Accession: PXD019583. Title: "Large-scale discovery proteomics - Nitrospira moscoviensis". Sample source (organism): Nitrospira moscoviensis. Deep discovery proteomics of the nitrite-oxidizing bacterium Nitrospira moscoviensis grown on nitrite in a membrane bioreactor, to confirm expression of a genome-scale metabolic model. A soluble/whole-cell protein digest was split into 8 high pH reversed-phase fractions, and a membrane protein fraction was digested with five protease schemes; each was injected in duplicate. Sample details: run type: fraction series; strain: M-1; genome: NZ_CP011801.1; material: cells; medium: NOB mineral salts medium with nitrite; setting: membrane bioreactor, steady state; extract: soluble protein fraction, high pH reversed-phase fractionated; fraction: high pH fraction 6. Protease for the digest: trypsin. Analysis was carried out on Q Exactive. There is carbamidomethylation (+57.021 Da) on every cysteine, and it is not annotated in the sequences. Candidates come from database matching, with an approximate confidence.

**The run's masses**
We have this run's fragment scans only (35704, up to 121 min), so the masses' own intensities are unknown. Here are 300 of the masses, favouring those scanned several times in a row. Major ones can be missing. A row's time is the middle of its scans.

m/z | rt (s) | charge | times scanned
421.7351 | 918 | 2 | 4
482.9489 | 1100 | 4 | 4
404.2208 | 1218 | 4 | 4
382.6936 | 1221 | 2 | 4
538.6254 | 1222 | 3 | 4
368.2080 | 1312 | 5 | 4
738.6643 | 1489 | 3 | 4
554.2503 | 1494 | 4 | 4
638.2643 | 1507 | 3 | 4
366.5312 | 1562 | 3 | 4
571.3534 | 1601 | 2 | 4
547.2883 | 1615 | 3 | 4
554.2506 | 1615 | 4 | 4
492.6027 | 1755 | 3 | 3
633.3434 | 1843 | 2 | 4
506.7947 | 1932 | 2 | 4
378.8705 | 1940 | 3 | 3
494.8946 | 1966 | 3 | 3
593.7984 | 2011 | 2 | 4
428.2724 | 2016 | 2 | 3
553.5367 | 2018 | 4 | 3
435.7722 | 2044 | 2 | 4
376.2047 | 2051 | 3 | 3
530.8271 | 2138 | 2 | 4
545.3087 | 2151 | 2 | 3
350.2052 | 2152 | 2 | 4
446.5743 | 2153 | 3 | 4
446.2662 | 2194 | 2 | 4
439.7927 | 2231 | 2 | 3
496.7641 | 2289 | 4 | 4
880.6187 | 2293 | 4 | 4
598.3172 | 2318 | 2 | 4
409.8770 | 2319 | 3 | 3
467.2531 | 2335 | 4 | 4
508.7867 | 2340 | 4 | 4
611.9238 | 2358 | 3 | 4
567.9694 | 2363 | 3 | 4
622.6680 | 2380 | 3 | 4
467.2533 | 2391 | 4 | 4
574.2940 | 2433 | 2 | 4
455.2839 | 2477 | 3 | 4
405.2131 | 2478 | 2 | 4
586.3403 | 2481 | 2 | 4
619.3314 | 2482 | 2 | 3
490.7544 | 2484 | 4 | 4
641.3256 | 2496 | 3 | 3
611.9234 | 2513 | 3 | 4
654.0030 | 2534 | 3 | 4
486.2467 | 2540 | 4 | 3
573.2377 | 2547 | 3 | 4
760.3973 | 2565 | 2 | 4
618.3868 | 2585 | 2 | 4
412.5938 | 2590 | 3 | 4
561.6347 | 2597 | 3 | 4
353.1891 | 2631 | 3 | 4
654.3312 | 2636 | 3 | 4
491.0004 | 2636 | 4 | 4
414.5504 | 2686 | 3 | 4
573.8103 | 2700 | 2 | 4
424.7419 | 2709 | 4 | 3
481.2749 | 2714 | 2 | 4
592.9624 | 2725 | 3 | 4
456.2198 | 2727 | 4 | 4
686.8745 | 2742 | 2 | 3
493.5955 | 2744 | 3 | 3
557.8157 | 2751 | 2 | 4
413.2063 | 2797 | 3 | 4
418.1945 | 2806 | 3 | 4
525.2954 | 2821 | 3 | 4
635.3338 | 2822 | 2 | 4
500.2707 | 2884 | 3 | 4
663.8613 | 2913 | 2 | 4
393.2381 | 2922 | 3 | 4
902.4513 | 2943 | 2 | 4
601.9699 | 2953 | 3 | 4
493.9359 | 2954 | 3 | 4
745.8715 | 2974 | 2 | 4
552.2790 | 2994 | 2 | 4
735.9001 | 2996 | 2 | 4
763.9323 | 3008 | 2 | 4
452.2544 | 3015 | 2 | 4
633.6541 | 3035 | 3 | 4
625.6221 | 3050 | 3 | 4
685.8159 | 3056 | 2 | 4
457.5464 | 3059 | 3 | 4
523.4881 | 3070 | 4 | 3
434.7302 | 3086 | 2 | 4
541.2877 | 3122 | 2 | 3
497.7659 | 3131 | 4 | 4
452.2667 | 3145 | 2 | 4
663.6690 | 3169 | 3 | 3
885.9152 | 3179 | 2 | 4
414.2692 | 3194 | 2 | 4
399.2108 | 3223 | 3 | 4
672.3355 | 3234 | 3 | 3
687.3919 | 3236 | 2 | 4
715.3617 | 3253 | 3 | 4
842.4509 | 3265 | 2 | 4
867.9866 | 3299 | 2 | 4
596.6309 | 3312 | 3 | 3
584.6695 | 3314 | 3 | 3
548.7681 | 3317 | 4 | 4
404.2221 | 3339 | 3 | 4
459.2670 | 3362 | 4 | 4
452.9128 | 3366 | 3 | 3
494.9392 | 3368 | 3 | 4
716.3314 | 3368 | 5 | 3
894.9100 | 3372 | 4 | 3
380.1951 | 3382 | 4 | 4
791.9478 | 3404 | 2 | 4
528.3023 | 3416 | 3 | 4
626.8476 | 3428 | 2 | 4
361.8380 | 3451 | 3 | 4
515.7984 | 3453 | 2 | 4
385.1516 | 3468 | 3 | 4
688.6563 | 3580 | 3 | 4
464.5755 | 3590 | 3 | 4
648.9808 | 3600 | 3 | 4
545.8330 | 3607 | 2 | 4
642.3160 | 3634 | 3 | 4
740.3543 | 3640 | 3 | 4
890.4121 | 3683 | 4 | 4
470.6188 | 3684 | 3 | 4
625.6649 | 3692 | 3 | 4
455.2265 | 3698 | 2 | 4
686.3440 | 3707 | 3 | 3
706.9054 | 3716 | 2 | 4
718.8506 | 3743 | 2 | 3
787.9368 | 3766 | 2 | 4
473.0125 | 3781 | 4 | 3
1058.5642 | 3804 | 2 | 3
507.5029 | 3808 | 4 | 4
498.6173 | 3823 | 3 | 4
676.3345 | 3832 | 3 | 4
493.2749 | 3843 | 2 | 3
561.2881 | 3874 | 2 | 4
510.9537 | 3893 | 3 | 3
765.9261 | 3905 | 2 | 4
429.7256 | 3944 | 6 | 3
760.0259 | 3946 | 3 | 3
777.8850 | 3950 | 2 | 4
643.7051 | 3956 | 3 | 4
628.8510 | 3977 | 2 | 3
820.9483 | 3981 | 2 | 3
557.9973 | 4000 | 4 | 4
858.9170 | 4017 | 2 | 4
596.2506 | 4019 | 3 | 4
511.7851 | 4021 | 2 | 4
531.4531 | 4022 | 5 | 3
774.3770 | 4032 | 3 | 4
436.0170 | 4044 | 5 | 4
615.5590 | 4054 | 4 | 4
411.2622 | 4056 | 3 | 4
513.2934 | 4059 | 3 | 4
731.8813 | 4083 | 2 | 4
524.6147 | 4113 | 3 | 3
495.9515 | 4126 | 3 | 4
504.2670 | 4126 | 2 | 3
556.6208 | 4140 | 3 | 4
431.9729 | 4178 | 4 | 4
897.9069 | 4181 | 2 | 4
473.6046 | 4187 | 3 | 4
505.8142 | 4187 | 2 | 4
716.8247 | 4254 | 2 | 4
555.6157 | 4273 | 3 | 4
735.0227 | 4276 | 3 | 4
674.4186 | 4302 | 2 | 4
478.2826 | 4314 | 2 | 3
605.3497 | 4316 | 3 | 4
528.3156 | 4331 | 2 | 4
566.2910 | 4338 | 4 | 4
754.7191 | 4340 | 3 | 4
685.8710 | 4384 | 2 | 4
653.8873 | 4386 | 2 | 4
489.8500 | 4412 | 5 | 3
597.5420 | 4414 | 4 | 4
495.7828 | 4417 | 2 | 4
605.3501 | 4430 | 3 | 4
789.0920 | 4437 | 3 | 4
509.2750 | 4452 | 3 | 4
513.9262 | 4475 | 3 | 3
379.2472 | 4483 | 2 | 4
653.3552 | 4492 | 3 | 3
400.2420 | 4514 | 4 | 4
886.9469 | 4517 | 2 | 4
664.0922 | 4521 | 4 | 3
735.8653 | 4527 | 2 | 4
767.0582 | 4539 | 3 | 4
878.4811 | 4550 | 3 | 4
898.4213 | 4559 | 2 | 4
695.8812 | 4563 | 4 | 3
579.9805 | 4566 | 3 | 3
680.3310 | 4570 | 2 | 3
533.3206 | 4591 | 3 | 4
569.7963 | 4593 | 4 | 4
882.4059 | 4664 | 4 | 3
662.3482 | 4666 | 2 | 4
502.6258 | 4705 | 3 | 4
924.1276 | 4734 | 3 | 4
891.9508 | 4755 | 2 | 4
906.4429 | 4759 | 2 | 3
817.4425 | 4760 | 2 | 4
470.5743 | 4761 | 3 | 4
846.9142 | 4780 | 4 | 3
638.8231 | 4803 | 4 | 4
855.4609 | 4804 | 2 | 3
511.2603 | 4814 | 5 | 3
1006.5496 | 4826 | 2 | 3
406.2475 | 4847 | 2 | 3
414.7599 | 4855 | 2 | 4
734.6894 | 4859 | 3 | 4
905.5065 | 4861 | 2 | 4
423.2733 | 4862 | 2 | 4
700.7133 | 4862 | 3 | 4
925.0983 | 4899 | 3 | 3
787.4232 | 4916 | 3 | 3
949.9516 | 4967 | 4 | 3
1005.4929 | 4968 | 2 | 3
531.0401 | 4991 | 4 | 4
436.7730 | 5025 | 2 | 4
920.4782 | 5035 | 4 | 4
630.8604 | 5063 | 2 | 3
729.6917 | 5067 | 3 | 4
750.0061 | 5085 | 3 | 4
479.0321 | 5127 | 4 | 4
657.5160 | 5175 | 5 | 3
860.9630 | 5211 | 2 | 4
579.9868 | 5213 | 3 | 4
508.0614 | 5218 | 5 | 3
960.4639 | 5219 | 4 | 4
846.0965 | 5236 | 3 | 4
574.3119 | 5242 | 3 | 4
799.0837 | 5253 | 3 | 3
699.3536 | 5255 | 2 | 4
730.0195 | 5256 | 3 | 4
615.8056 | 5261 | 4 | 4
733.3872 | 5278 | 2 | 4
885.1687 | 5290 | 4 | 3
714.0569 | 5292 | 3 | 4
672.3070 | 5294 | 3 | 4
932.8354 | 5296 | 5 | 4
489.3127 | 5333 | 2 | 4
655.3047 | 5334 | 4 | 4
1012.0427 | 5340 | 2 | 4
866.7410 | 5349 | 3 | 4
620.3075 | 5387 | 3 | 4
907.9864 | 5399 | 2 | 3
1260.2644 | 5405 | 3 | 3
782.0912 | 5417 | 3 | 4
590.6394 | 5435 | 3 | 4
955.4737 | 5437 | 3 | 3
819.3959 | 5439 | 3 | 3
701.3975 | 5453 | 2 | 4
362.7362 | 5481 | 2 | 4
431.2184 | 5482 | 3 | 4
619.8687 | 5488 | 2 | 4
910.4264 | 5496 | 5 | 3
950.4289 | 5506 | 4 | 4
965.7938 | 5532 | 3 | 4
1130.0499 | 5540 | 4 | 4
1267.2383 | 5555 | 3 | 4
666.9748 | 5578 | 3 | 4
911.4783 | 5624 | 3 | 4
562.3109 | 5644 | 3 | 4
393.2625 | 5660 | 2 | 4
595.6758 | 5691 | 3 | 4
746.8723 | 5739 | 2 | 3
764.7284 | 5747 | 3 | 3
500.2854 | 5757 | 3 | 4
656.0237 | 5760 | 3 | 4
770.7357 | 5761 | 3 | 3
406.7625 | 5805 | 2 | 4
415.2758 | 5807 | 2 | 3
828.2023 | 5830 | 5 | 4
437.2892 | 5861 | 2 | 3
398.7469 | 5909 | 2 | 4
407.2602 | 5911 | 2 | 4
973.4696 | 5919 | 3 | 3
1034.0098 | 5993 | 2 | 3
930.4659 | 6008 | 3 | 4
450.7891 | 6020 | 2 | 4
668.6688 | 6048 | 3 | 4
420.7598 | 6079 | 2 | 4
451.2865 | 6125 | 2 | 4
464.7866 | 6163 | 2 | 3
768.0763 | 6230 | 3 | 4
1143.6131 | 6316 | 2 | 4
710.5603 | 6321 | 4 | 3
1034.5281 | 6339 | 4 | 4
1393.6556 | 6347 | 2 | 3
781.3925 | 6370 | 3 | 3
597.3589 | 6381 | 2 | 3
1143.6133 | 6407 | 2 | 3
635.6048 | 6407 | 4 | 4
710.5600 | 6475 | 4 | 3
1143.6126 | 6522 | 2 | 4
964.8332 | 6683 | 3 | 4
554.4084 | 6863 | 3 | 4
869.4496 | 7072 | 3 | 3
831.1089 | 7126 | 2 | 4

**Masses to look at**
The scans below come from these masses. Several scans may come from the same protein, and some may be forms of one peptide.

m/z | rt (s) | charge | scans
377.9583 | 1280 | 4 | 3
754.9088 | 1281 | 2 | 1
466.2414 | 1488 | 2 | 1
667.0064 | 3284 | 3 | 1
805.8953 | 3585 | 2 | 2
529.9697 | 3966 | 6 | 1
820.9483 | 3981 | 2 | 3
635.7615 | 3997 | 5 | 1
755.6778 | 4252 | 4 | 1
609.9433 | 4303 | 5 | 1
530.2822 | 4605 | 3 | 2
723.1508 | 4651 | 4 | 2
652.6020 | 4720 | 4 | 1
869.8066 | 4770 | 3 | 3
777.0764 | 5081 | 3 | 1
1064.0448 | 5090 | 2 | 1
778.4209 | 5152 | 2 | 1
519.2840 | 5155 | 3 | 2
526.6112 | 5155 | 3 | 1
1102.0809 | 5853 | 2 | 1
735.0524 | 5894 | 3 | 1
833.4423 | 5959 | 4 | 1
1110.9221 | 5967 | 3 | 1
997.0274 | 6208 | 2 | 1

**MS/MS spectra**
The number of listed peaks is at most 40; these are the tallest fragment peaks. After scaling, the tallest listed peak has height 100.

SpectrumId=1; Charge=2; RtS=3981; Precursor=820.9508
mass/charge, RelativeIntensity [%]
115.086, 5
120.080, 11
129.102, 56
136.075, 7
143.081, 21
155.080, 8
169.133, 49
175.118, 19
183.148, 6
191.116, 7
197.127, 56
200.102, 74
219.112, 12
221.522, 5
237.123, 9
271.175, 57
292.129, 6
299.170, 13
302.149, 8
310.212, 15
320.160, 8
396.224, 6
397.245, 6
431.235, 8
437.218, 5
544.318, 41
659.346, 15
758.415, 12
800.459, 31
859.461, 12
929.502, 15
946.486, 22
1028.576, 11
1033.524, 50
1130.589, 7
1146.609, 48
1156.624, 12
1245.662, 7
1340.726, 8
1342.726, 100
Explained peaks:
  175.118 y1 +R
  431.235 y4 +ANA
  544.318 y5 +I
  659.346 y6 +D
  758.415 y7 +V
  859.461 y8 +T
  946.486 y9 +S
  1033.524 y10 +S
  1146.609 y11 +L
  1342.726 y13 +PV
  143.081 b2 +AA
  200.102 b3 +G
  299.170 b4 +V
  396.224 b5 +P
  115.086 a2
  271.175 a4
  169.133 internal VP-CO
  197.127 internal VP
  310.212 internal PVL
  397.245 internal PVLS
Leading candidate: AAGVPVLSSTVDIANAR
Match confidence: 99%
Other contenders: -
Protein: Putative Oxidoreductase, Gfo/Idh/MocA family (NITMOv2_3534, A0A0K2GG66)

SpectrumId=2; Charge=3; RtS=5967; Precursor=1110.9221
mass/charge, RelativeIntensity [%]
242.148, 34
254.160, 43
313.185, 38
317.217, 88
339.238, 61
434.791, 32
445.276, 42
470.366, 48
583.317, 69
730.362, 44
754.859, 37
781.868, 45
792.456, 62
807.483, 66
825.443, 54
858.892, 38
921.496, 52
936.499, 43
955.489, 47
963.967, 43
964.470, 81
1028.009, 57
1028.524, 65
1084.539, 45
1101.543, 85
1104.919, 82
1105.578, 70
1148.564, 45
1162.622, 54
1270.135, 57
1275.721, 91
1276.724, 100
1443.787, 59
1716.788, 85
Explained peaks:
  317.217 y3 +AVK
  445.276 y4 +Q
  792.456 y7 +SFL
  921.496 y8 +E
  1162.622 y10 +QL
  1275.721 y11 +L
  807.483 y14++ +PLK
  254.160 b2 +RP
  583.317 b5 +SIE
  825.443 b7 +LE
  1101.543 b9 +EF
  1716.788 b15
  858.892 b15++
  963.967 b17++ +PL
  1028.009 b18++ +K
  1148.564 b20++ +LQ
  1084.539 b9-NH3
  1104.919 precursor-NH3+++
  242.148 internal LQ
  313.185 internal LQA
  339.238 internal PLK
  964.470 b17++ isotope
  1276.724 y11 isotope
Leading candidate: RPSIELEEFKGGDEEPLKLQLESFLQAVK isolated at M+1
Match confidence: 90%
Other contenders: -
Protein: Putative Oxidoreductase, Gfo/Idh/MocA family (NITMOv2_3534, A0A0K2GG66)

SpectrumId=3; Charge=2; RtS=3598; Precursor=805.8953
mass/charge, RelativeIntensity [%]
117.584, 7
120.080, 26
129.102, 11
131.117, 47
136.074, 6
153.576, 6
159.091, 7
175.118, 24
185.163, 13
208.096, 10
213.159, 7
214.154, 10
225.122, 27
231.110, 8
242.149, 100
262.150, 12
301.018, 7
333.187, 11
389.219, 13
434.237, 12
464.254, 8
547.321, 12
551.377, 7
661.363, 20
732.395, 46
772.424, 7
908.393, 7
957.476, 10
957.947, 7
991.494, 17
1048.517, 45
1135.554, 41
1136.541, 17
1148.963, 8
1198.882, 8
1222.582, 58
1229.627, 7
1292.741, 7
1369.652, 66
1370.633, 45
Explained peaks:
  175.118 y1 +R
  262.150 y2 +S
  333.187 y3 +A
  434.237 y4 +T
  547.321 y5 +L
  661.363 y6 +N
  732.395 y7 +A
  991.494 y9 +CV
  1048.517 y10 +G
  1135.554 y11 +S
  1222.582 y12 +S
  1369.652 y13 +F
  242.149 b2 +IQ
  389.219 b3 +F
  225.122 b2-NH3
  214.154 a2
  120.080 immonium F
Leading candidate: IQFSSGCVANLTASR
Match confidence: 99%
Other contenders: -
Protein: Putative Oxidoreductase, Gfo/Idh/MocA family (NITMOv2_3534, A0A0K2GG66)

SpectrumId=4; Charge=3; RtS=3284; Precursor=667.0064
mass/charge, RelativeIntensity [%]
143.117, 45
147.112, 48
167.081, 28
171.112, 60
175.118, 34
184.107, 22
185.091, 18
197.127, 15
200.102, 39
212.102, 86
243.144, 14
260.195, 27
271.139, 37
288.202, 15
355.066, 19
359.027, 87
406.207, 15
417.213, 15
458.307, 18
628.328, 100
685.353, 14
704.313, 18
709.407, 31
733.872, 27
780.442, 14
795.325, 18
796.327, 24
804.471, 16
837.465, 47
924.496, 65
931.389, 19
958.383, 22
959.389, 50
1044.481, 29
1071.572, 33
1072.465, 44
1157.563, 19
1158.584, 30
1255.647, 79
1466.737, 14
Explained peaks:
  175.118 y1 +R
  288.202 y2 +L
  458.307 y4 +GI
  709.407 y7 +GGH
  780.442 y8 +A
  837.465 y9 +G
  924.496 y10 +S
  1071.572 y11 +F
  1158.584 y12 +S
  1255.647 y13 +P
  628.328 y13++
  685.353 y14++ +N
  1466.737 y15 +P
  733.872 y15++
  171.112 b2 +VA
  143.117 a2
  167.081 internal PS-H2O
  184.107 internal PN-CO
  185.091 internal PS
  200.102 internal AAG
  212.102 internal PN
  271.139 internal AAGA
Leading candidate: VAAGAYPNPSFSGAGGHGILR
Match confidence: 99%
Other contenders: -
Protein: Putative Heavy metal efflux system, outer membrane lipoprotein (NITMOv2_2614, A0A0K2GEK0)

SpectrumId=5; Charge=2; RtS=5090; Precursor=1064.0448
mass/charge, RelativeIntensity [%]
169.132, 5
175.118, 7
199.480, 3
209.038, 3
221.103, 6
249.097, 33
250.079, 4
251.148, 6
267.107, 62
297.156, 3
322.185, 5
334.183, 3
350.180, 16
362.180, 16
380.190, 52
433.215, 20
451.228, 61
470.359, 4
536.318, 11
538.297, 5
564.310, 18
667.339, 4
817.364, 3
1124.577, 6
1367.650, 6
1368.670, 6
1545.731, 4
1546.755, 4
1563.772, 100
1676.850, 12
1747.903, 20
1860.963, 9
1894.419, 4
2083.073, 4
Explained peaks:
  175.118 y1 +R
  538.297 y4 +LYS
  667.339 y5 +E
  1124.577 y9
  1367.650 y11 +NE
  1563.772 y13 +PV
  1676.850 y14 +L
  1747.903 y15 +A
  1860.963 y16 +I
  267.107 b2 +EH
  380.190 b3 +I
  451.228 b4 +A
  564.310 b5 +L
  1546.755 y13-NH3
  249.097 b2-H2O
  362.180 b3-H2O
  433.215 b4-H2O
  536.318 a5
  251.148 internal HI
  322.185 internal HIA
Leading candidate: EHIALPVNEQMVVELYSR
Match confidence: 99%
Other contenders: -
Protein: Small ribosomal subunit protein uS4 (rpsD, A0A0K2G9P3)

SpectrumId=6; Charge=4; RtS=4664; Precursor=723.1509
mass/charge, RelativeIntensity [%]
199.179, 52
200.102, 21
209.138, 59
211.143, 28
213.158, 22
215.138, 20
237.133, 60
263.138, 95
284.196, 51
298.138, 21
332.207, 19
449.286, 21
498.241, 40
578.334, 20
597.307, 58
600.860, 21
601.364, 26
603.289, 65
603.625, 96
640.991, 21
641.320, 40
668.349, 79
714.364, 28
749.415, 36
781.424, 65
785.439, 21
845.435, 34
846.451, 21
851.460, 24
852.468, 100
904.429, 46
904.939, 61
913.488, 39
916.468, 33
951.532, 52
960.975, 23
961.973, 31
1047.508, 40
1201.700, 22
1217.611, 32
Explained peaks:
  498.241 y4
  597.307 y5 +V
  668.349 y6 +A
  781.424 y7 +L
  852.468 y8 +A
  951.532 y9 +V
  845.435 y16++
  237.133 b2 +HV
  449.286 b4 +LV
  578.334 b5 +E
  600.860 b11++
  749.415 b14++ +PAE
  913.488 b17++ +AQE
  332.207 b3-H2O
  209.138 a2
  200.102 internal AQ
  213.158 internal VL
  284.196 internal LVA
  298.138 internal PAE
  601.364 b11++ isotope
Leading candidate: HVLVEKPVAVQPAEAQELVALAVAHDR
Match confidence: 90%
Other contenders: -
Protein: Putative Oxidoreductase, Gfo/Idh/MocA family (NITMOv2_3534, A0A0K2GG66)

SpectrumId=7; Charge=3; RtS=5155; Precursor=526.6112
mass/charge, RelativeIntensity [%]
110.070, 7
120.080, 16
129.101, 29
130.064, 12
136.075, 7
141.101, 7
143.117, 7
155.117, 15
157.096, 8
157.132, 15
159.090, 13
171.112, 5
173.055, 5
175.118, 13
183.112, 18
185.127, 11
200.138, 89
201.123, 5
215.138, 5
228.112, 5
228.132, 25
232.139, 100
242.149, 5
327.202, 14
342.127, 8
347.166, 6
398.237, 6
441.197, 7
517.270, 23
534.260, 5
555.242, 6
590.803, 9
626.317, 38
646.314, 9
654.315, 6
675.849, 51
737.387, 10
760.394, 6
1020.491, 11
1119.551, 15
Explained peaks:
  175.118 y1 +R
  232.139 y2 +G
  347.166 y3 +D
  517.270 y5 +AV
  534.260 y10++
  590.803 y11++ +I
  626.317 y12++ +A
  675.849 y13++ +V
  228.132 b2 +NL
  327.202 b3 +V
  398.237 b4 +A
  200.138 a2
  143.117 internal VA-CO
  157.132 internal AI-CO
  171.112 internal VA
  173.055 internal DG
  185.127 internal AI
  242.149 internal IQ
Leading candidate: NLVAIQSALEAVDGR + a sodium ion in place of a proton (+21.982 Da) (site open)
Match confidence: 90%
Other contenders: -
Protein: Small ribosomal subunit protein uS4 (rpsD, A0A0K2G9P3)

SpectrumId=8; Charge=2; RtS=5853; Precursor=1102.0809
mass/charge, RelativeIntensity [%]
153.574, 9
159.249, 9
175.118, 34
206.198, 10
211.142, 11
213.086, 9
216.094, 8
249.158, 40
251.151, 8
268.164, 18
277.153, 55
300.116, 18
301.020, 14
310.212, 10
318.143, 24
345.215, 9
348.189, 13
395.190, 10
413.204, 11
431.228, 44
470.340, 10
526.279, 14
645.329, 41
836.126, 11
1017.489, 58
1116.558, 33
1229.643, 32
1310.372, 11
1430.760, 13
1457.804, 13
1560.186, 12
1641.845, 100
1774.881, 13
Explained peaks:
  175.118 y1 +R
  645.329 y5
  1017.489 y9
  1116.558 y10 +V
  1229.643 y11 +L
  1641.845 y15
  277.153 b2 +LY
  348.189 b3 +A
  431.228 b4-H2O
  249.158 a2
  211.142 internal LP
  213.086 internal PD
  300.116 internal PDS
  413.204 internal LPDS
Leading candidate: LYATLPDSLLVGVTDQNLDR
Match confidence: 90%
Other contenders: -
Protein: Putative Oxidoreductase, Gfo/Idh/MocA family (NITMOv2_3534, A0A0K2GG66)

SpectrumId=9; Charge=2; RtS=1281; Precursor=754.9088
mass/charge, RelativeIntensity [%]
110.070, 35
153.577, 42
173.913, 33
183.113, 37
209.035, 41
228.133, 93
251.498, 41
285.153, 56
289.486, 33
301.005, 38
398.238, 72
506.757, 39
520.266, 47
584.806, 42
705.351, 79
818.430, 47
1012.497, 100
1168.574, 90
Explained peaks:
  705.351 y6
  818.430 y7 +L
  506.757 y9++ +GH
  584.806 y11++ +GV
  228.133 b3 +AGV
  398.238 b5 +IG
  110.070 immonium H
Leading candidate: AGVIGVGHLGQHHAR
Match confidence: 99%
Other contenders: -
Protein: Putative Oxidoreductase, Gfo/Idh/MocA family (NITMOv2_3534, A0A0K2GG66)

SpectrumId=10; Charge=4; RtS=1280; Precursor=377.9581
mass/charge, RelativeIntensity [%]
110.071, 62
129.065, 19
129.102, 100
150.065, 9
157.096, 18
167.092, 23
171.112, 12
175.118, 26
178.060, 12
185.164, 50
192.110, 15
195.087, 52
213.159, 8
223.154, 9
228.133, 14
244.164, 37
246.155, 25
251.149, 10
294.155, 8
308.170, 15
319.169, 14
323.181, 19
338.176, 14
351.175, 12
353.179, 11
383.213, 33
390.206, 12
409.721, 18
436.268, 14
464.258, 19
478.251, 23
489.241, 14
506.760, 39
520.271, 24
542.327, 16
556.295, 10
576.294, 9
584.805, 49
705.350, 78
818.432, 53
Same neutral mass as scan 9, in a different charge state and at about the same time. Shared peaks include that scan's b3, y6, y7, y9++ and y11++.
Explained peaks:
  175.118 y1 +R
  246.155 y2 +A
  383.213 y3 +H
  192.110 y3++
  520.271 y4 +H
  705.350 y6 +GQ
  353.179 y6++
  818.432 y7 +L
  409.721 y7++
  478.251 y8++ +H
  319.169 y8+++
  506.760 y9++ +G
  338.176 y9+++
  556.295 y10++ +V
  584.805 y11++ +G
  390.206 y11+++
  129.065 b2 +AG
  228.133 b3 +V
  576.294 y11-NH3++
  129.102 internal GV-CO
  157.096 internal GV
  167.092 internal GH-CO
  171.112 internal IG
  185.164 internal VI-CO
  195.087 internal GH
  213.159 internal VI
  223.154 internal HL-CO
  251.149 internal HL
  294.155 internal VGH
  308.170 internal GHL
  351.175 internal GVGH
  110.071 immonium H
Leading candidate: AGVIGVGHLGQHHAR
Match confidence: 99%
Other contenders: -
Protein: Putative Oxidoreductase, Gfo/Idh/MocA family (NITMOv2_3534, A0A0K2GG66)

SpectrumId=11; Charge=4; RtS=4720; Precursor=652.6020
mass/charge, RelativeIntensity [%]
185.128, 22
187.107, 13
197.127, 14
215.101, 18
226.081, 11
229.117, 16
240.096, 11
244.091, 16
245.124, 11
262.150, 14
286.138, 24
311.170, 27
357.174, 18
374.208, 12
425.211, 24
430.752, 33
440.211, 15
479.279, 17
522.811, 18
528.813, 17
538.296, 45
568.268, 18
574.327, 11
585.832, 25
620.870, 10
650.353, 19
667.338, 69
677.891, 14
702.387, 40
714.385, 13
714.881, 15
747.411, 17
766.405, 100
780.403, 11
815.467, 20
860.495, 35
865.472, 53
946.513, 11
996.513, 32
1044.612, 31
Compared with scan 5, this peptide measures about 480.30 Da heavier. Shared peaks include scan 5's y4 and y5. Moved by the same mass: that scan's b2 to 747.411 (b7 here), b3 to 860.495 (b8 here), b5 to 1044.612 (b10 here).
Explained peaks:
  262.150 y2 +SR
  425.211 y3 +Y
  538.296 y4 +L
  667.338 y5 +E
  766.405 y6 +V
  865.472 y7 +V
  996.513 y8 +M
  185.128 b2 +AL
  747.411 b7
  374.208 b7++
  860.495 b8 +I
  430.752 b8++
  1044.612 b10 +AL
  522.811 b10++
  620.870 b12++ +PV
  677.891 b13++ +N
  245.124 y2-NH3
  197.127 internal PV
  226.081 internal NE-H2O
  229.117 internal VE
  244.091 internal NE
  311.170 internal PVN
  440.211 internal PVNE
  568.268 internal PVNEQ
Leading candidate: ALPAKEHIALPVNEQMVVELYSR
Match confidence: 99%
Other contenders: -
Protein: Small ribosomal subunit protein uS4 (rpsD, A0A0K2G9P3)

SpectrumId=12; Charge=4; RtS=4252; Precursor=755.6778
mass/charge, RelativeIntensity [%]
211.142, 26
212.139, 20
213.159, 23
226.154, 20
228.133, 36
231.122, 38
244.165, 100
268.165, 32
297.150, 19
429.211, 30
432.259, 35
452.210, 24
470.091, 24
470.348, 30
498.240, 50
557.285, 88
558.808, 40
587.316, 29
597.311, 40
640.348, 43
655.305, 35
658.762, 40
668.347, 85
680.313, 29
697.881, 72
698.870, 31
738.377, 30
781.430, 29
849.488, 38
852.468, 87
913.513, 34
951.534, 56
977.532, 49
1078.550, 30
Explained peaks:
  498.240 y4
  597.311 y5 +V
  668.347 y6 +A
  781.430 y7 +L
  852.468 y8 +A
  951.534 y9 +V
  977.532 b18++
  268.165 internal PVA
Leading candidate: KHVLVEKPVAVQPAEAQELVALAVAHDR isolated at M+2
Match confidence: 85%
Other contenders: -
Protein: Putative Oxidoreductase, Gfo/Idh/MocA family (NITMOv2_3534, A0A0K2GG66)

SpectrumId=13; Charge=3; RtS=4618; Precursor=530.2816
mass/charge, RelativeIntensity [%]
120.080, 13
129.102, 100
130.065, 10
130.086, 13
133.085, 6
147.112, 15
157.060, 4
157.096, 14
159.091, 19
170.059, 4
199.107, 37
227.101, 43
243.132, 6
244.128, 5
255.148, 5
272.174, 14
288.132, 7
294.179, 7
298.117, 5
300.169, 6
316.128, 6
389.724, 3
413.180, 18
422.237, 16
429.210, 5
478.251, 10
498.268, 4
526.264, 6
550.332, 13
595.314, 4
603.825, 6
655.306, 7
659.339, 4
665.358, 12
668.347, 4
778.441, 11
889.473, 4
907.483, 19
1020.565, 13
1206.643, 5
Explained peaks:
  147.112 y1 +K
  294.179 y2 +F
  422.237 y4 +GA
  550.332 y5 +K
  665.358 y6 +D
  778.441 y7 +L
  389.724 y7++
  907.483 y8 +E
  1020.565 y9 +L
  1206.643 y10 +W
  603.825 y10++
  668.347 y11++ +E
  478.251 y12+++ +P
  157.096 b2 +GV
  130.086 y1-NH3
  889.473 y8-H2O
  595.314 y10-NH3++
  659.339 y11-H2O++
  129.102 a2
  199.107 internal PE-CO
  227.101 internal PE
  243.132 internal LE
  244.128 internal DK
  272.174 internal WL-CO
  288.132 internal EW-CO
  298.117 internal EW-H2O
  300.169 internal WL
  316.128 internal EW
  413.180 internal PEW
  429.210 internal EWL
  526.264 internal PEWL
  655.306 internal PEWLE
  120.080 immonium F
  159.091 immonium W
Leading candidate: GVPEWLELDKGAFK
Match confidence: 99%
Other contenders: -
Protein: Small ribosomal subunit protein uS4 (rpsD, A0A0K2G9P3)

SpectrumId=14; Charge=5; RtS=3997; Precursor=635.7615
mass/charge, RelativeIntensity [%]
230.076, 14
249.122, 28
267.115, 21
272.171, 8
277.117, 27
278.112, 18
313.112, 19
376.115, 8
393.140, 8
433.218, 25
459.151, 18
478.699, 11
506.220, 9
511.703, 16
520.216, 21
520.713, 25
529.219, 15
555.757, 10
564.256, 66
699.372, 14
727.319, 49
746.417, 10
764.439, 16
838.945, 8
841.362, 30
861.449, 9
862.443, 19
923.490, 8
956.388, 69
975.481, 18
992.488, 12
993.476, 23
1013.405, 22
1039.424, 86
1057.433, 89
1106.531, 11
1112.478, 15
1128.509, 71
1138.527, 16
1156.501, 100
Explained peaks: no ion series assigned
Leading candidate: no reliable match

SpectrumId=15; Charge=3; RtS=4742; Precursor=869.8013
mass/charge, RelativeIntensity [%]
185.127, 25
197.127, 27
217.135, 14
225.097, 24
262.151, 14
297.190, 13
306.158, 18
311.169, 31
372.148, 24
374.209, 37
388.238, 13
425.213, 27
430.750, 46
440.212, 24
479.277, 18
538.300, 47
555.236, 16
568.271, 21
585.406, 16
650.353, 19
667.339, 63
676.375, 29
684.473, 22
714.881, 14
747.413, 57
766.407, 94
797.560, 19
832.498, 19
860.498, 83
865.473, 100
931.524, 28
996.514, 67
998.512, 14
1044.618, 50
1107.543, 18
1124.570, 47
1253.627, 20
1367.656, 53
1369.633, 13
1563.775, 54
The same neutral mass as scan 11, in a different charge state and at about the same time. Recurring here: that scan's b10, y2, y3, y4, y5, y6, y7 and y8.
Explained peaks:
  262.151 y2 +SR
  425.213 y3 +Y
  538.300 y4 +L
  667.339 y5 +E
  766.407 y6 +V
  865.473 y7 +V
  996.514 y8 +M
  1124.570 y9 +Q
  1253.627 y10 +E
  1367.656 y11 +N
  1563.775 y13 +PV
  185.127 b2 +AL
  747.413 b7
  374.209 b7++
  860.498 b8 +I
  430.750 b8++
  931.524 b9 +A
  1044.618 b10 +L
  1107.543 y9-NH3
  832.498 a8
  197.127 internal PV
  297.190 internal PAK
  311.169 internal PVN
  372.148 internal NEQ
  440.212 internal PVNE
  568.271 internal PVNEQ
  676.375 internal PAKEHI
Leading candidate: ALPAKEHIALPVNEQMVVELYSR
Match confidence: 99%
Other contenders: -
Protein: Small ribosomal subunit protein uS4 (rpsD, A0A0K2G9P3)

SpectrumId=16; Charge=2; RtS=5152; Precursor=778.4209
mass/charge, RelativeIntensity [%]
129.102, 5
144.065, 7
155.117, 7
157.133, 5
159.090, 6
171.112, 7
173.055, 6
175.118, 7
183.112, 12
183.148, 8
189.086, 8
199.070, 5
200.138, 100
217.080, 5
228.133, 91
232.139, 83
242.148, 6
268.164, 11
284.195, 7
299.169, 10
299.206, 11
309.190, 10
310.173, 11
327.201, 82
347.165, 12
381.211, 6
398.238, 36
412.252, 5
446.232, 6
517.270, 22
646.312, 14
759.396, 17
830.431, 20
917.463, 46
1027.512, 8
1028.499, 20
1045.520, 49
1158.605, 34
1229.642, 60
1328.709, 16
Compared with scan 7, the neutral mass is about 21.98 Da lighter. Shared peaks include scan 7's b2, b3, b4, y1, y2, y3 and y5.
Explained peaks:
  175.118 y1 +R
  232.139 y2 +G
  347.165 y3 +D
  446.232 y4 +V
  517.270 y5 +A
  646.312 y6 +E
  759.396 y7 +L
  830.431 y8 +A
  917.463 y9 +S
  1045.520 y10 +Q
  1158.605 y11 +I
  1229.642 y12 +A
  1328.709 y13 +V
  228.133 b2 +NL
  327.201 b3 +V
  398.238 b4 +A
  1027.512 y10-H2O
  1028.499 y10-NH3
  309.190 b3-H2O
  310.173 b3-NH3
  381.211 b4-NH3
  200.138 a2
  299.206 a3
  171.112 internal VA
  173.055 internal DG
  242.148 internal IQ
  284.195 internal LVA
  412.252 internal VAIQ
Leading candidate: NLVAIQSALEAVDGR
Match confidence: 99%
Other contenders: -
Protein: Small ribosomal subunit protein uS4 (rpsD, A0A0K2G9P3)

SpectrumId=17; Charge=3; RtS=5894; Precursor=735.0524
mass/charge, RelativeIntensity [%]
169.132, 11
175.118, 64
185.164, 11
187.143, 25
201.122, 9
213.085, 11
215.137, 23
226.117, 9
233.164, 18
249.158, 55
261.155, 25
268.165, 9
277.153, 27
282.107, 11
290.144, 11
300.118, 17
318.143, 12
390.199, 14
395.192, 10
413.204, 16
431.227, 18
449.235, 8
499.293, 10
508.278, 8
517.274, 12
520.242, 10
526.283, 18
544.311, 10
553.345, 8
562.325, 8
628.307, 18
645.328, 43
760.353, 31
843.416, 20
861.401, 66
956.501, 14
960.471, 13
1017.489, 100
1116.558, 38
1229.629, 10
The same neutral mass as scan 8, in a different charge state. The peaks in common include scan 8's b2, y1, y5, y9 and y10.
Explained peaks:
  175.118 y1 +R
  290.144 y2 +D
  517.274 y4 +NL
  645.328 y5 +Q
  760.353 y6 +D
  861.401 y7 +T
  960.471 y8 +V
  1017.489 y9 +G
  1116.558 y10 +V
  277.153 b2 +LY
  449.235 b4 +AT
  562.325 b5 +L
  628.307 y5-NH3
  431.227 b4-H2O
  544.311 b5-H2O
  843.416 b8-H2O
  956.501 b9-H2O
  249.158 a2
  187.143 internal TL-CO
  201.122 internal SL
  213.085 internal PD
  215.137 internal TL
  282.107 internal PDS-H2O
  300.118 internal PDS
  526.283 internal PDSLL
Leading candidate: LYATLPDSLLVGVTDQNLDR
Match confidence: 99%
Other contenders: -
Protein: Putative Oxidoreductase, Gfo/Idh/MocA family (NITMOv2_3534, A0A0K2GG66)

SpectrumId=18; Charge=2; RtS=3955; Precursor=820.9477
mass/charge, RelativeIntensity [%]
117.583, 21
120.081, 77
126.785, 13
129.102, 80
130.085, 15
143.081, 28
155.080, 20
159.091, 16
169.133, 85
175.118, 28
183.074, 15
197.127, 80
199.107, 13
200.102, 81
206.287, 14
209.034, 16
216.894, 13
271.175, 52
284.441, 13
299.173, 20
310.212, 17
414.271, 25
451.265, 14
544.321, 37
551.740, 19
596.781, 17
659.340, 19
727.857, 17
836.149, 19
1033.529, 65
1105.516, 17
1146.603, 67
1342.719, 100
Same precursor as scan 1 and at about the same time. Shared peaks include scan 1's b3, b4, y1, y5, y6, y10, y11 and y13.
Explained peaks:
  175.118 y1 +R
  544.321 y5
  659.340 y6 +D
  1033.529 y10
  1146.603 y11 +L
  1342.719 y13 +PV
  143.081 b2 +AA
  200.102 b3 +G
  299.173 b4 +V
  271.175 a4
  310.212 internal PVL
Leading candidate: AAGVPVLSSTVDIANAR
Match confidence: 99%
Other contenders: -
Protein: Putative Oxidoreductase, Gfo/Idh/MocA family (NITMOv2_3534, A0A0K2GG66)

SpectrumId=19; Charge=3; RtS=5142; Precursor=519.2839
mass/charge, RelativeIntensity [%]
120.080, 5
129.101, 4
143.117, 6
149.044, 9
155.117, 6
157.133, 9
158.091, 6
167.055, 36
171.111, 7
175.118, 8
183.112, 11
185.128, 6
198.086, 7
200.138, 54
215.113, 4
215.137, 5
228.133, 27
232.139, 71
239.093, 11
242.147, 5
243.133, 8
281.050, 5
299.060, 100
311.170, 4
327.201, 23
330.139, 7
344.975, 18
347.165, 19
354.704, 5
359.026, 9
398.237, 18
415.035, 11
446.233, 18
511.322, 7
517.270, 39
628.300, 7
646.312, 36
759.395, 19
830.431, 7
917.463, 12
The same neutral mass as scan 16, at another charge and at about the same time. The peaks in common include scan 16's y2, y3, y4, y5, y6, y7, y8 and y9.
Explained peaks:
  175.118 y1 +R
  232.139 y2 +G
  347.165 y3 +D
  446.233 y4 +V
  517.270 y5 +A
  646.312 y6 +E
  759.395 y7 +L
  830.431 y8 +A
  917.463 y9 +S
  228.133 b2 +NL
  327.201 b3 +V
  398.237 b4 +A
  511.322 b5 +I
  158.091 y1-NH3
  215.113 y2-NH3
  330.139 y3-NH3
  628.300 y6-H2O
  200.138 a2
  143.117 internal VA-CO
  157.133 internal AI-CO
  171.111 internal VA
  185.128 internal AI
  215.137 internal LE-CO
  242.147 internal IQ
  243.133 internal LE
Leading candidate: NLVAIQSALEAVDGR
Match confidence: 99%
Other contenders: -
Protein: Small ribosomal subunit protein uS4 (rpsD, A0A0K2G9P3)

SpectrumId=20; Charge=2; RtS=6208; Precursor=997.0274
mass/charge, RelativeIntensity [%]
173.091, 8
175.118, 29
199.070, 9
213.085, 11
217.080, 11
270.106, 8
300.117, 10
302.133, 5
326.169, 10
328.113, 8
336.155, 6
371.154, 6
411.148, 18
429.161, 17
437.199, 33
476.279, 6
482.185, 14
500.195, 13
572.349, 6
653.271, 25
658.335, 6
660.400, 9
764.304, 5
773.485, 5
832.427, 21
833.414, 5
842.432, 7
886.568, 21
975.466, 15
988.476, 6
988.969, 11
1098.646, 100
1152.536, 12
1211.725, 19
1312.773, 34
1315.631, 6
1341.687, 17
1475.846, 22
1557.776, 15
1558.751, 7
Explained peaks:
  175.118 y1 +R
  476.279 y4 +SLT
  660.400 y6 +AL
  773.485 y7 +I
  886.568 y8 +I
  1098.646 y10 +PD
  1211.725 y11 +L
  1312.773 y12 +T
  1475.846 y13 +Y
  213.085 b2-H2O
  328.113 b3-H2O
  429.161 b4-H2O
  500.195 b5-H2O
  764.304 b7-H2O
  1315.631 b12-H2O
  173.091 internal TA
  199.070 internal TD-H2O
  217.080 internal TD
  326.169 internal LPD
  336.155 internal TAY
  437.199 internal TAYT
Leading candidate: ETDTAYTLPDIIALSLTR
Match confidence: 99%
Other contenders: -
Protein: Putative Heavy metal efflux system, outer membrane lipoprotein (NITMOv2_2614, A0A0K2GEK0)

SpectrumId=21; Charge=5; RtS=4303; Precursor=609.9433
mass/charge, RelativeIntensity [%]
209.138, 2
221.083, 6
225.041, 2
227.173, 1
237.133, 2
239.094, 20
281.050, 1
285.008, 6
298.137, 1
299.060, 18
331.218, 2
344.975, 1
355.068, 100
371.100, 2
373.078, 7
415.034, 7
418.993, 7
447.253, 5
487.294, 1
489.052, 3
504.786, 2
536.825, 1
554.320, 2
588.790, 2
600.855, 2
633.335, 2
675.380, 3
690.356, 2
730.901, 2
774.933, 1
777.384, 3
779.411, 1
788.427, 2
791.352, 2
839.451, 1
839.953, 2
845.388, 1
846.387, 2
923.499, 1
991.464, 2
Relative to scan 6, this peptide measures about 156.11 Da heavier. Recurring here: that scan's b2 and b11++. Shifted by that mass, divided by the ion's charge: that scan's y16++ to 923.499 (y17++ here).
Explained peaks:
  331.218 y2 +RR
  504.786 y9++
  554.320 y10++ +V
  675.380 y12++ +EL
  774.933 y14++ +AQ
  839.451 y15++ +E
  923.499 y17++ +PA
  237.133 b2 +HV
  487.294 b9++
  536.825 b10++ +V
  600.855 b11++ +Q
  730.901 y13-NH3++
  209.138 a2
  839.953 y15++ isotope
Leading candidate: HVLVEKPVAVQPAEAQELVALAVAHDRR
Match confidence: 90%
Other contenders: -
Protein: Putative Oxidoreductase, Gfo/Idh/MocA family (NITMOv2_3534, A0A0K2GG66)

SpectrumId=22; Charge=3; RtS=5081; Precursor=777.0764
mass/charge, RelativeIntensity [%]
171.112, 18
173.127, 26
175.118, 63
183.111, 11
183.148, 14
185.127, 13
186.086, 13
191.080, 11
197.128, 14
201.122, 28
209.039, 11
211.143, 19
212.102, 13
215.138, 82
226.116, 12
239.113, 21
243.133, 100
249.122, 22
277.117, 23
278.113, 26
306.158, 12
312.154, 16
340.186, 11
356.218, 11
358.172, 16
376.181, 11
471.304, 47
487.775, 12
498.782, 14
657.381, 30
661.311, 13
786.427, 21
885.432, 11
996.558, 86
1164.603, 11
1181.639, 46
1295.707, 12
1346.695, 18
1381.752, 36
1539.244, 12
Explained peaks:
  175.118 y1 +R
  471.304 y4 +PAK
  657.381 y5 +W
  786.427 y6 +E
  996.558 y8 +PL
  498.782 y8++
  1181.639 y10 +GQ
  1381.752 y12 +SI
  243.133 b2 +LE
  356.218 b3 +L
  1164.603 y10-NH3
  215.138 a2
  171.112 internal IG
  173.127 internal LS-CO
  183.111 internal LS-H2O
  183.148 internal PL-CO
  186.086 internal GQ
  201.122 internal LS
  211.143 internal PL
  226.116 internal QP
  278.113 internal YN
  340.186 internal PLE
Leading candidate: LELSEYNVSIGQPLEWPAKR
Match confidence: 90%
Other contenders: -
Protein: Putative Heavy metal efflux system, outer membrane lipoprotein (NITMOv2_2614, A0A0K2GEK0)

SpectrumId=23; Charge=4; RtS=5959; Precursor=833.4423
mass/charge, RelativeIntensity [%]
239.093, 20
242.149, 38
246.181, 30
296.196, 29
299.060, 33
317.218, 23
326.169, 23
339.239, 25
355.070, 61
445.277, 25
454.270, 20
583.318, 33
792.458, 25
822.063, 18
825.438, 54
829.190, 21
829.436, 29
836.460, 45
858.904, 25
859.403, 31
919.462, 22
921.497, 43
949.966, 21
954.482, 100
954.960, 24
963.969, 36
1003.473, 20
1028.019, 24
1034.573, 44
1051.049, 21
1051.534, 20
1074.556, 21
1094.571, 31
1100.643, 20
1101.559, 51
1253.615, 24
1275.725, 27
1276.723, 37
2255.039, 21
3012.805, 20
Explained peaks:
  246.181 y2 +VK
  317.218 y3 +A
  445.277 y4 +Q
  792.458 y7 +SFL
  921.497 y8 +E
  1034.573 y9 +L
  1275.725 y11 +LQ
  1051.049 y19++
  454.270 b4
  583.318 b5 +E
  825.438 b7 +LE
  954.482 b8 +E
  1101.559 b9 +F
  858.904 b15++
  963.969 b17++ +PL
  1028.019 b18++ +K
  954.960 b17-H2O++
  242.149 internal LQ
  339.239 internal PLK
  859.403 b15++ isotope
  1276.723 y11 isotope
Leading candidate: RPSIELEEFKGGDEEPLKLQLESFLQAVK isolated at M+1
Match confidence: 99%
Other contenders: -
Protein: Putative Oxidoreductase, Gfo/Idh/MocA family (NITMOv2_3534, A0A0K2GG66)

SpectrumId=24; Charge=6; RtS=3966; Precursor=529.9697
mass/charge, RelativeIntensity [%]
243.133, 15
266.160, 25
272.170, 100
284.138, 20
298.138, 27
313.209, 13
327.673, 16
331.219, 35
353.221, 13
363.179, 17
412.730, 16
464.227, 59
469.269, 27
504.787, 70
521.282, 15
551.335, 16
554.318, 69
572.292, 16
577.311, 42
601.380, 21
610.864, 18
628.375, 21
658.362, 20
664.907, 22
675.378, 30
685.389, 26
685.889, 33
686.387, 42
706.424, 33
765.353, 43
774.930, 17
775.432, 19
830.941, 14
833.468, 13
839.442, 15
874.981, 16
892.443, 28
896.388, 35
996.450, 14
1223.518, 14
Explained peaks:
  331.219 y2 +RR
  327.673 y5++ +AHD
  412.730 y7++ +AV
  469.269 y8++ +L
  504.787 y9++ +A
  554.318 y10++ +V
  610.864 y11++ +L
  675.378 y12++ +E
  774.930 y14++ +AQ
  839.442 y15++ +E
  874.981 y16++ +A
  266.160 b2 +KH
  706.424 b6
  551.335 b10++
  664.907 b12++ +VQ
  313.209 y2-H2O
  830.941 y15-NH3++
  298.138 internal PAE
  775.432 y14++ isotope
Leading candidate: KHVLVEKPVAVQPAEAQELVALAVAHDRR isolated at M+1
Match confidence: 99%
Other contenders: -
Protein: Putative Oxidoreductase, Gfo/Idh/MocA family (NITMOv2_3534, A0A0K2GG66)

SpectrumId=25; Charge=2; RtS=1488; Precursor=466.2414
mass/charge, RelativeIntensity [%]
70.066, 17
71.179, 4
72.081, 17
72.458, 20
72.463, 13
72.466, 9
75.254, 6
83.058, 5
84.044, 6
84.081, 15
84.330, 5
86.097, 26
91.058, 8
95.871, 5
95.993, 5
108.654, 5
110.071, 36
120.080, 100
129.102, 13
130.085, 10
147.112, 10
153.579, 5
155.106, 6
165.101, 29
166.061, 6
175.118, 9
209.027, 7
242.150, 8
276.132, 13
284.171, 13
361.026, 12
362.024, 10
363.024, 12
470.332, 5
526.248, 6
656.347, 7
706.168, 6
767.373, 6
Explained peaks:
  147.112 y1 +K
  284.171 y2 +H
  656.347 y5 +LQM
  276.132 b2 +FQ
  129.102 y1-H2O
  130.085 y1-NH3
  526.248 y4-NH3
  767.373 b6-H2O
  242.150 internal QL
  84.044 immonium Q-NH3
  84.081 immonium K-NH3
  86.097 immonium L/I
  110.071 immonium H
  120.080 immonium F
Leading candidate: FQLQMHK
Match confidence: 90%
Other contenders: -
Protein: 7-carboxy-7-deazaguanine synthase (queE, A0A0K2G6P4)

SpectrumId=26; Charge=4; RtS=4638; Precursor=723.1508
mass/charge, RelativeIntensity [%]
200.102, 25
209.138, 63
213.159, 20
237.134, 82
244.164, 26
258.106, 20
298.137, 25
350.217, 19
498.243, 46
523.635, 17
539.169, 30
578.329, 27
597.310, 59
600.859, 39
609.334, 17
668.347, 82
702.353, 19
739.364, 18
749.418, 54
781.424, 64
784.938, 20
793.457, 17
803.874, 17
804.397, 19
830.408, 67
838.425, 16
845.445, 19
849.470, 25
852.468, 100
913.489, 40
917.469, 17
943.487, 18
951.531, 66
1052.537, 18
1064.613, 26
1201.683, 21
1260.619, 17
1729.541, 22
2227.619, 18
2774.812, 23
Same precursor as scan 6 and at about the same time. The peaks in common include that scan's b17++, y4, y5, y6, y7, y8, y9 and y16++.
Explained peaks:
  498.243 y4
  597.310 y5 +V
  668.347 y6 +A
  781.424 y7 +L
  852.468 y8 +A
  951.531 y9 +V
  1064.613 y10 +L
  845.445 y16++
  237.134 b2 +HV
  350.217 b3 +L
  578.329 b5 +VE
  600.859 b11++
  749.418 b14++ +PAE
  784.938 b15++ +A
  523.635 b15+++
  913.489 b17++ +QE
  609.334 b17+++
  209.138 a2
  200.102 internal AQ
  213.159 internal VL
  258.106 internal QE
  298.137 internal PAE
Leading candidate: HVLVEKPVAVQPAEAQELVALAVAHDR
Match confidence: 99%
Other contenders: -
Protein: Putative Oxidoreductase, Gfo/Idh/MocA family (NITMOv2_3534, A0A0K2GG66)

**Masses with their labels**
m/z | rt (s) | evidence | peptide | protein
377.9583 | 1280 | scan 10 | AGVIGVGHLGQHHAR | Putative Oxidoreductase, Gfo/Idh/MocA family (A0A0K2GG66)
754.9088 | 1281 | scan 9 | AGVIGVGHLGQHHAR | Putative Oxidoreductase, Gfo/Idh/MocA family (A0A0K2GG66)
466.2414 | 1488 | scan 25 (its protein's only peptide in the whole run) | FQLQMHK | queE (rests on one peptide)
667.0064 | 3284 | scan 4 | VAAGAYPNPSFSGAGGHGILR | Putative Heavy metal efflux system, outer membrane lipoprotein (A0A0K2GEK0)
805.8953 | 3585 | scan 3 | IQFSSGCVANLTASR | Putative Oxidoreductase, Gfo/Idh/MocA family (A0A0K2GG66)
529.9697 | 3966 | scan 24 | KHVLVEKPVAVQPAEAQELVALAVAHDRR isolated at M+1 | Putative Oxidoreductase, Gfo/Idh/MocA family (A0A0K2GG66)
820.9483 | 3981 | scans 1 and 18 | AAGVPVLSSTVDIANAR | Putative Oxidoreductase, Gfo/Idh/MocA family (A0A0K2GG66)
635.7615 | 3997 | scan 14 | unknown | -
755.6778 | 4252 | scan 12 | KHVLVEKPVAVQPAEAQELVALAVAHDR isolated at M+2 | Putative Oxidoreductase, Gfo/Idh/MocA family (A0A0K2GG66)
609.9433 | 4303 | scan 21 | HVLVEKPVAVQPAEAQELVALAVAHDRR | Putative Oxidoreductase, Gfo/Idh/MocA family (A0A0K2GG66)
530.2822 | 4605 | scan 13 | GVPEWLELDKGAFK | rpsD
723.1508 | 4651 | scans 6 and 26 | HVLVEKPVAVQPAEAQELVALAVAHDR | Putative Oxidoreductase, Gfo/Idh/MocA family (A0A0K2GG66)
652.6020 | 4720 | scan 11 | ALPAKEHIALPVNEQMVVELYSR | rpsD
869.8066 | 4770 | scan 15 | ALPAKEHIALPVNEQMVVELYSR | rpsD
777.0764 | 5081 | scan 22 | LELSEYNVSIGQPLEWPAKR | Putative Heavy metal efflux system, outer membrane lipoprotein (A0A0K2GEK0)
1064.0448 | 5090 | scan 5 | EHIALPVNEQMVVELYSR | rpsD
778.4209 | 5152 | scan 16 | NLVAIQSALEAVDGR | rpsD
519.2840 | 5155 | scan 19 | NLVAIQSALEAVDGR | rpsD
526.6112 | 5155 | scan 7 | NLVAIQSALEAVDGR with a sodium ion in place of a proton (+21.982 Da) (unlocalised) | rpsD
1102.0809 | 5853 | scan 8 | LYATLPDSLLVGVTDQNLDR | Putative Oxidoreductase, Gfo/Idh/MocA family (A0A0K2GG66)
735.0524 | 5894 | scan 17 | LYATLPDSLLVGVTDQNLDR | Putative Oxidoreductase, Gfo/Idh/MocA family (A0A0K2GG66)
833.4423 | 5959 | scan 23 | RPSIELEEFKGGDEEPLKLQLESFLQAVK isolated at M+1 | Putative Oxidoreductase, Gfo/Idh/MocA family (A0A0K2GG66)
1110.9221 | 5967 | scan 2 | RPSIELEEFKGGDEEPLKLQLESFLQAVK isolated at M+1 | Putative Oxidoreductase, Gfo/Idh/MocA family (A0A0K2GG66)
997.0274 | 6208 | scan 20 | ETDTAYTLPDIIALSLTR | Putative Heavy metal efflux system, outer membrane lipoprotein (A0A0K2GEK0)

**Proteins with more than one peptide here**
- Scans 1, 2, 3, 6, 8, 9, 10, 12, 17, 18, 21, 23, 24 and 26: 9 peptides of Putative Oxidoreductase, Gfo/Idh/MocA family (NITMOv2_3534, A0A0K2GG66). These scans cover residues 6-40, 87-115, 183-214 and 253-281 of its 317 residues.
- Scans 4, 20 and 22: 3 peptides of Putative Heavy metal efflux system, outer membrane lipoprotein (NITMOv2_2614, A0A0K2GEK0). These scans cover residues 27-44, 63-83 and 98-117 of its 425 residues.
- Scans 5, 7, 11, 13, 15, 16 and 19: 4 peptides of Small ribosomal subunit protein uS4 (rpsD, A0A0K2G9P3). These scans cover residues 153-181 and 186-208 of its 208 residues.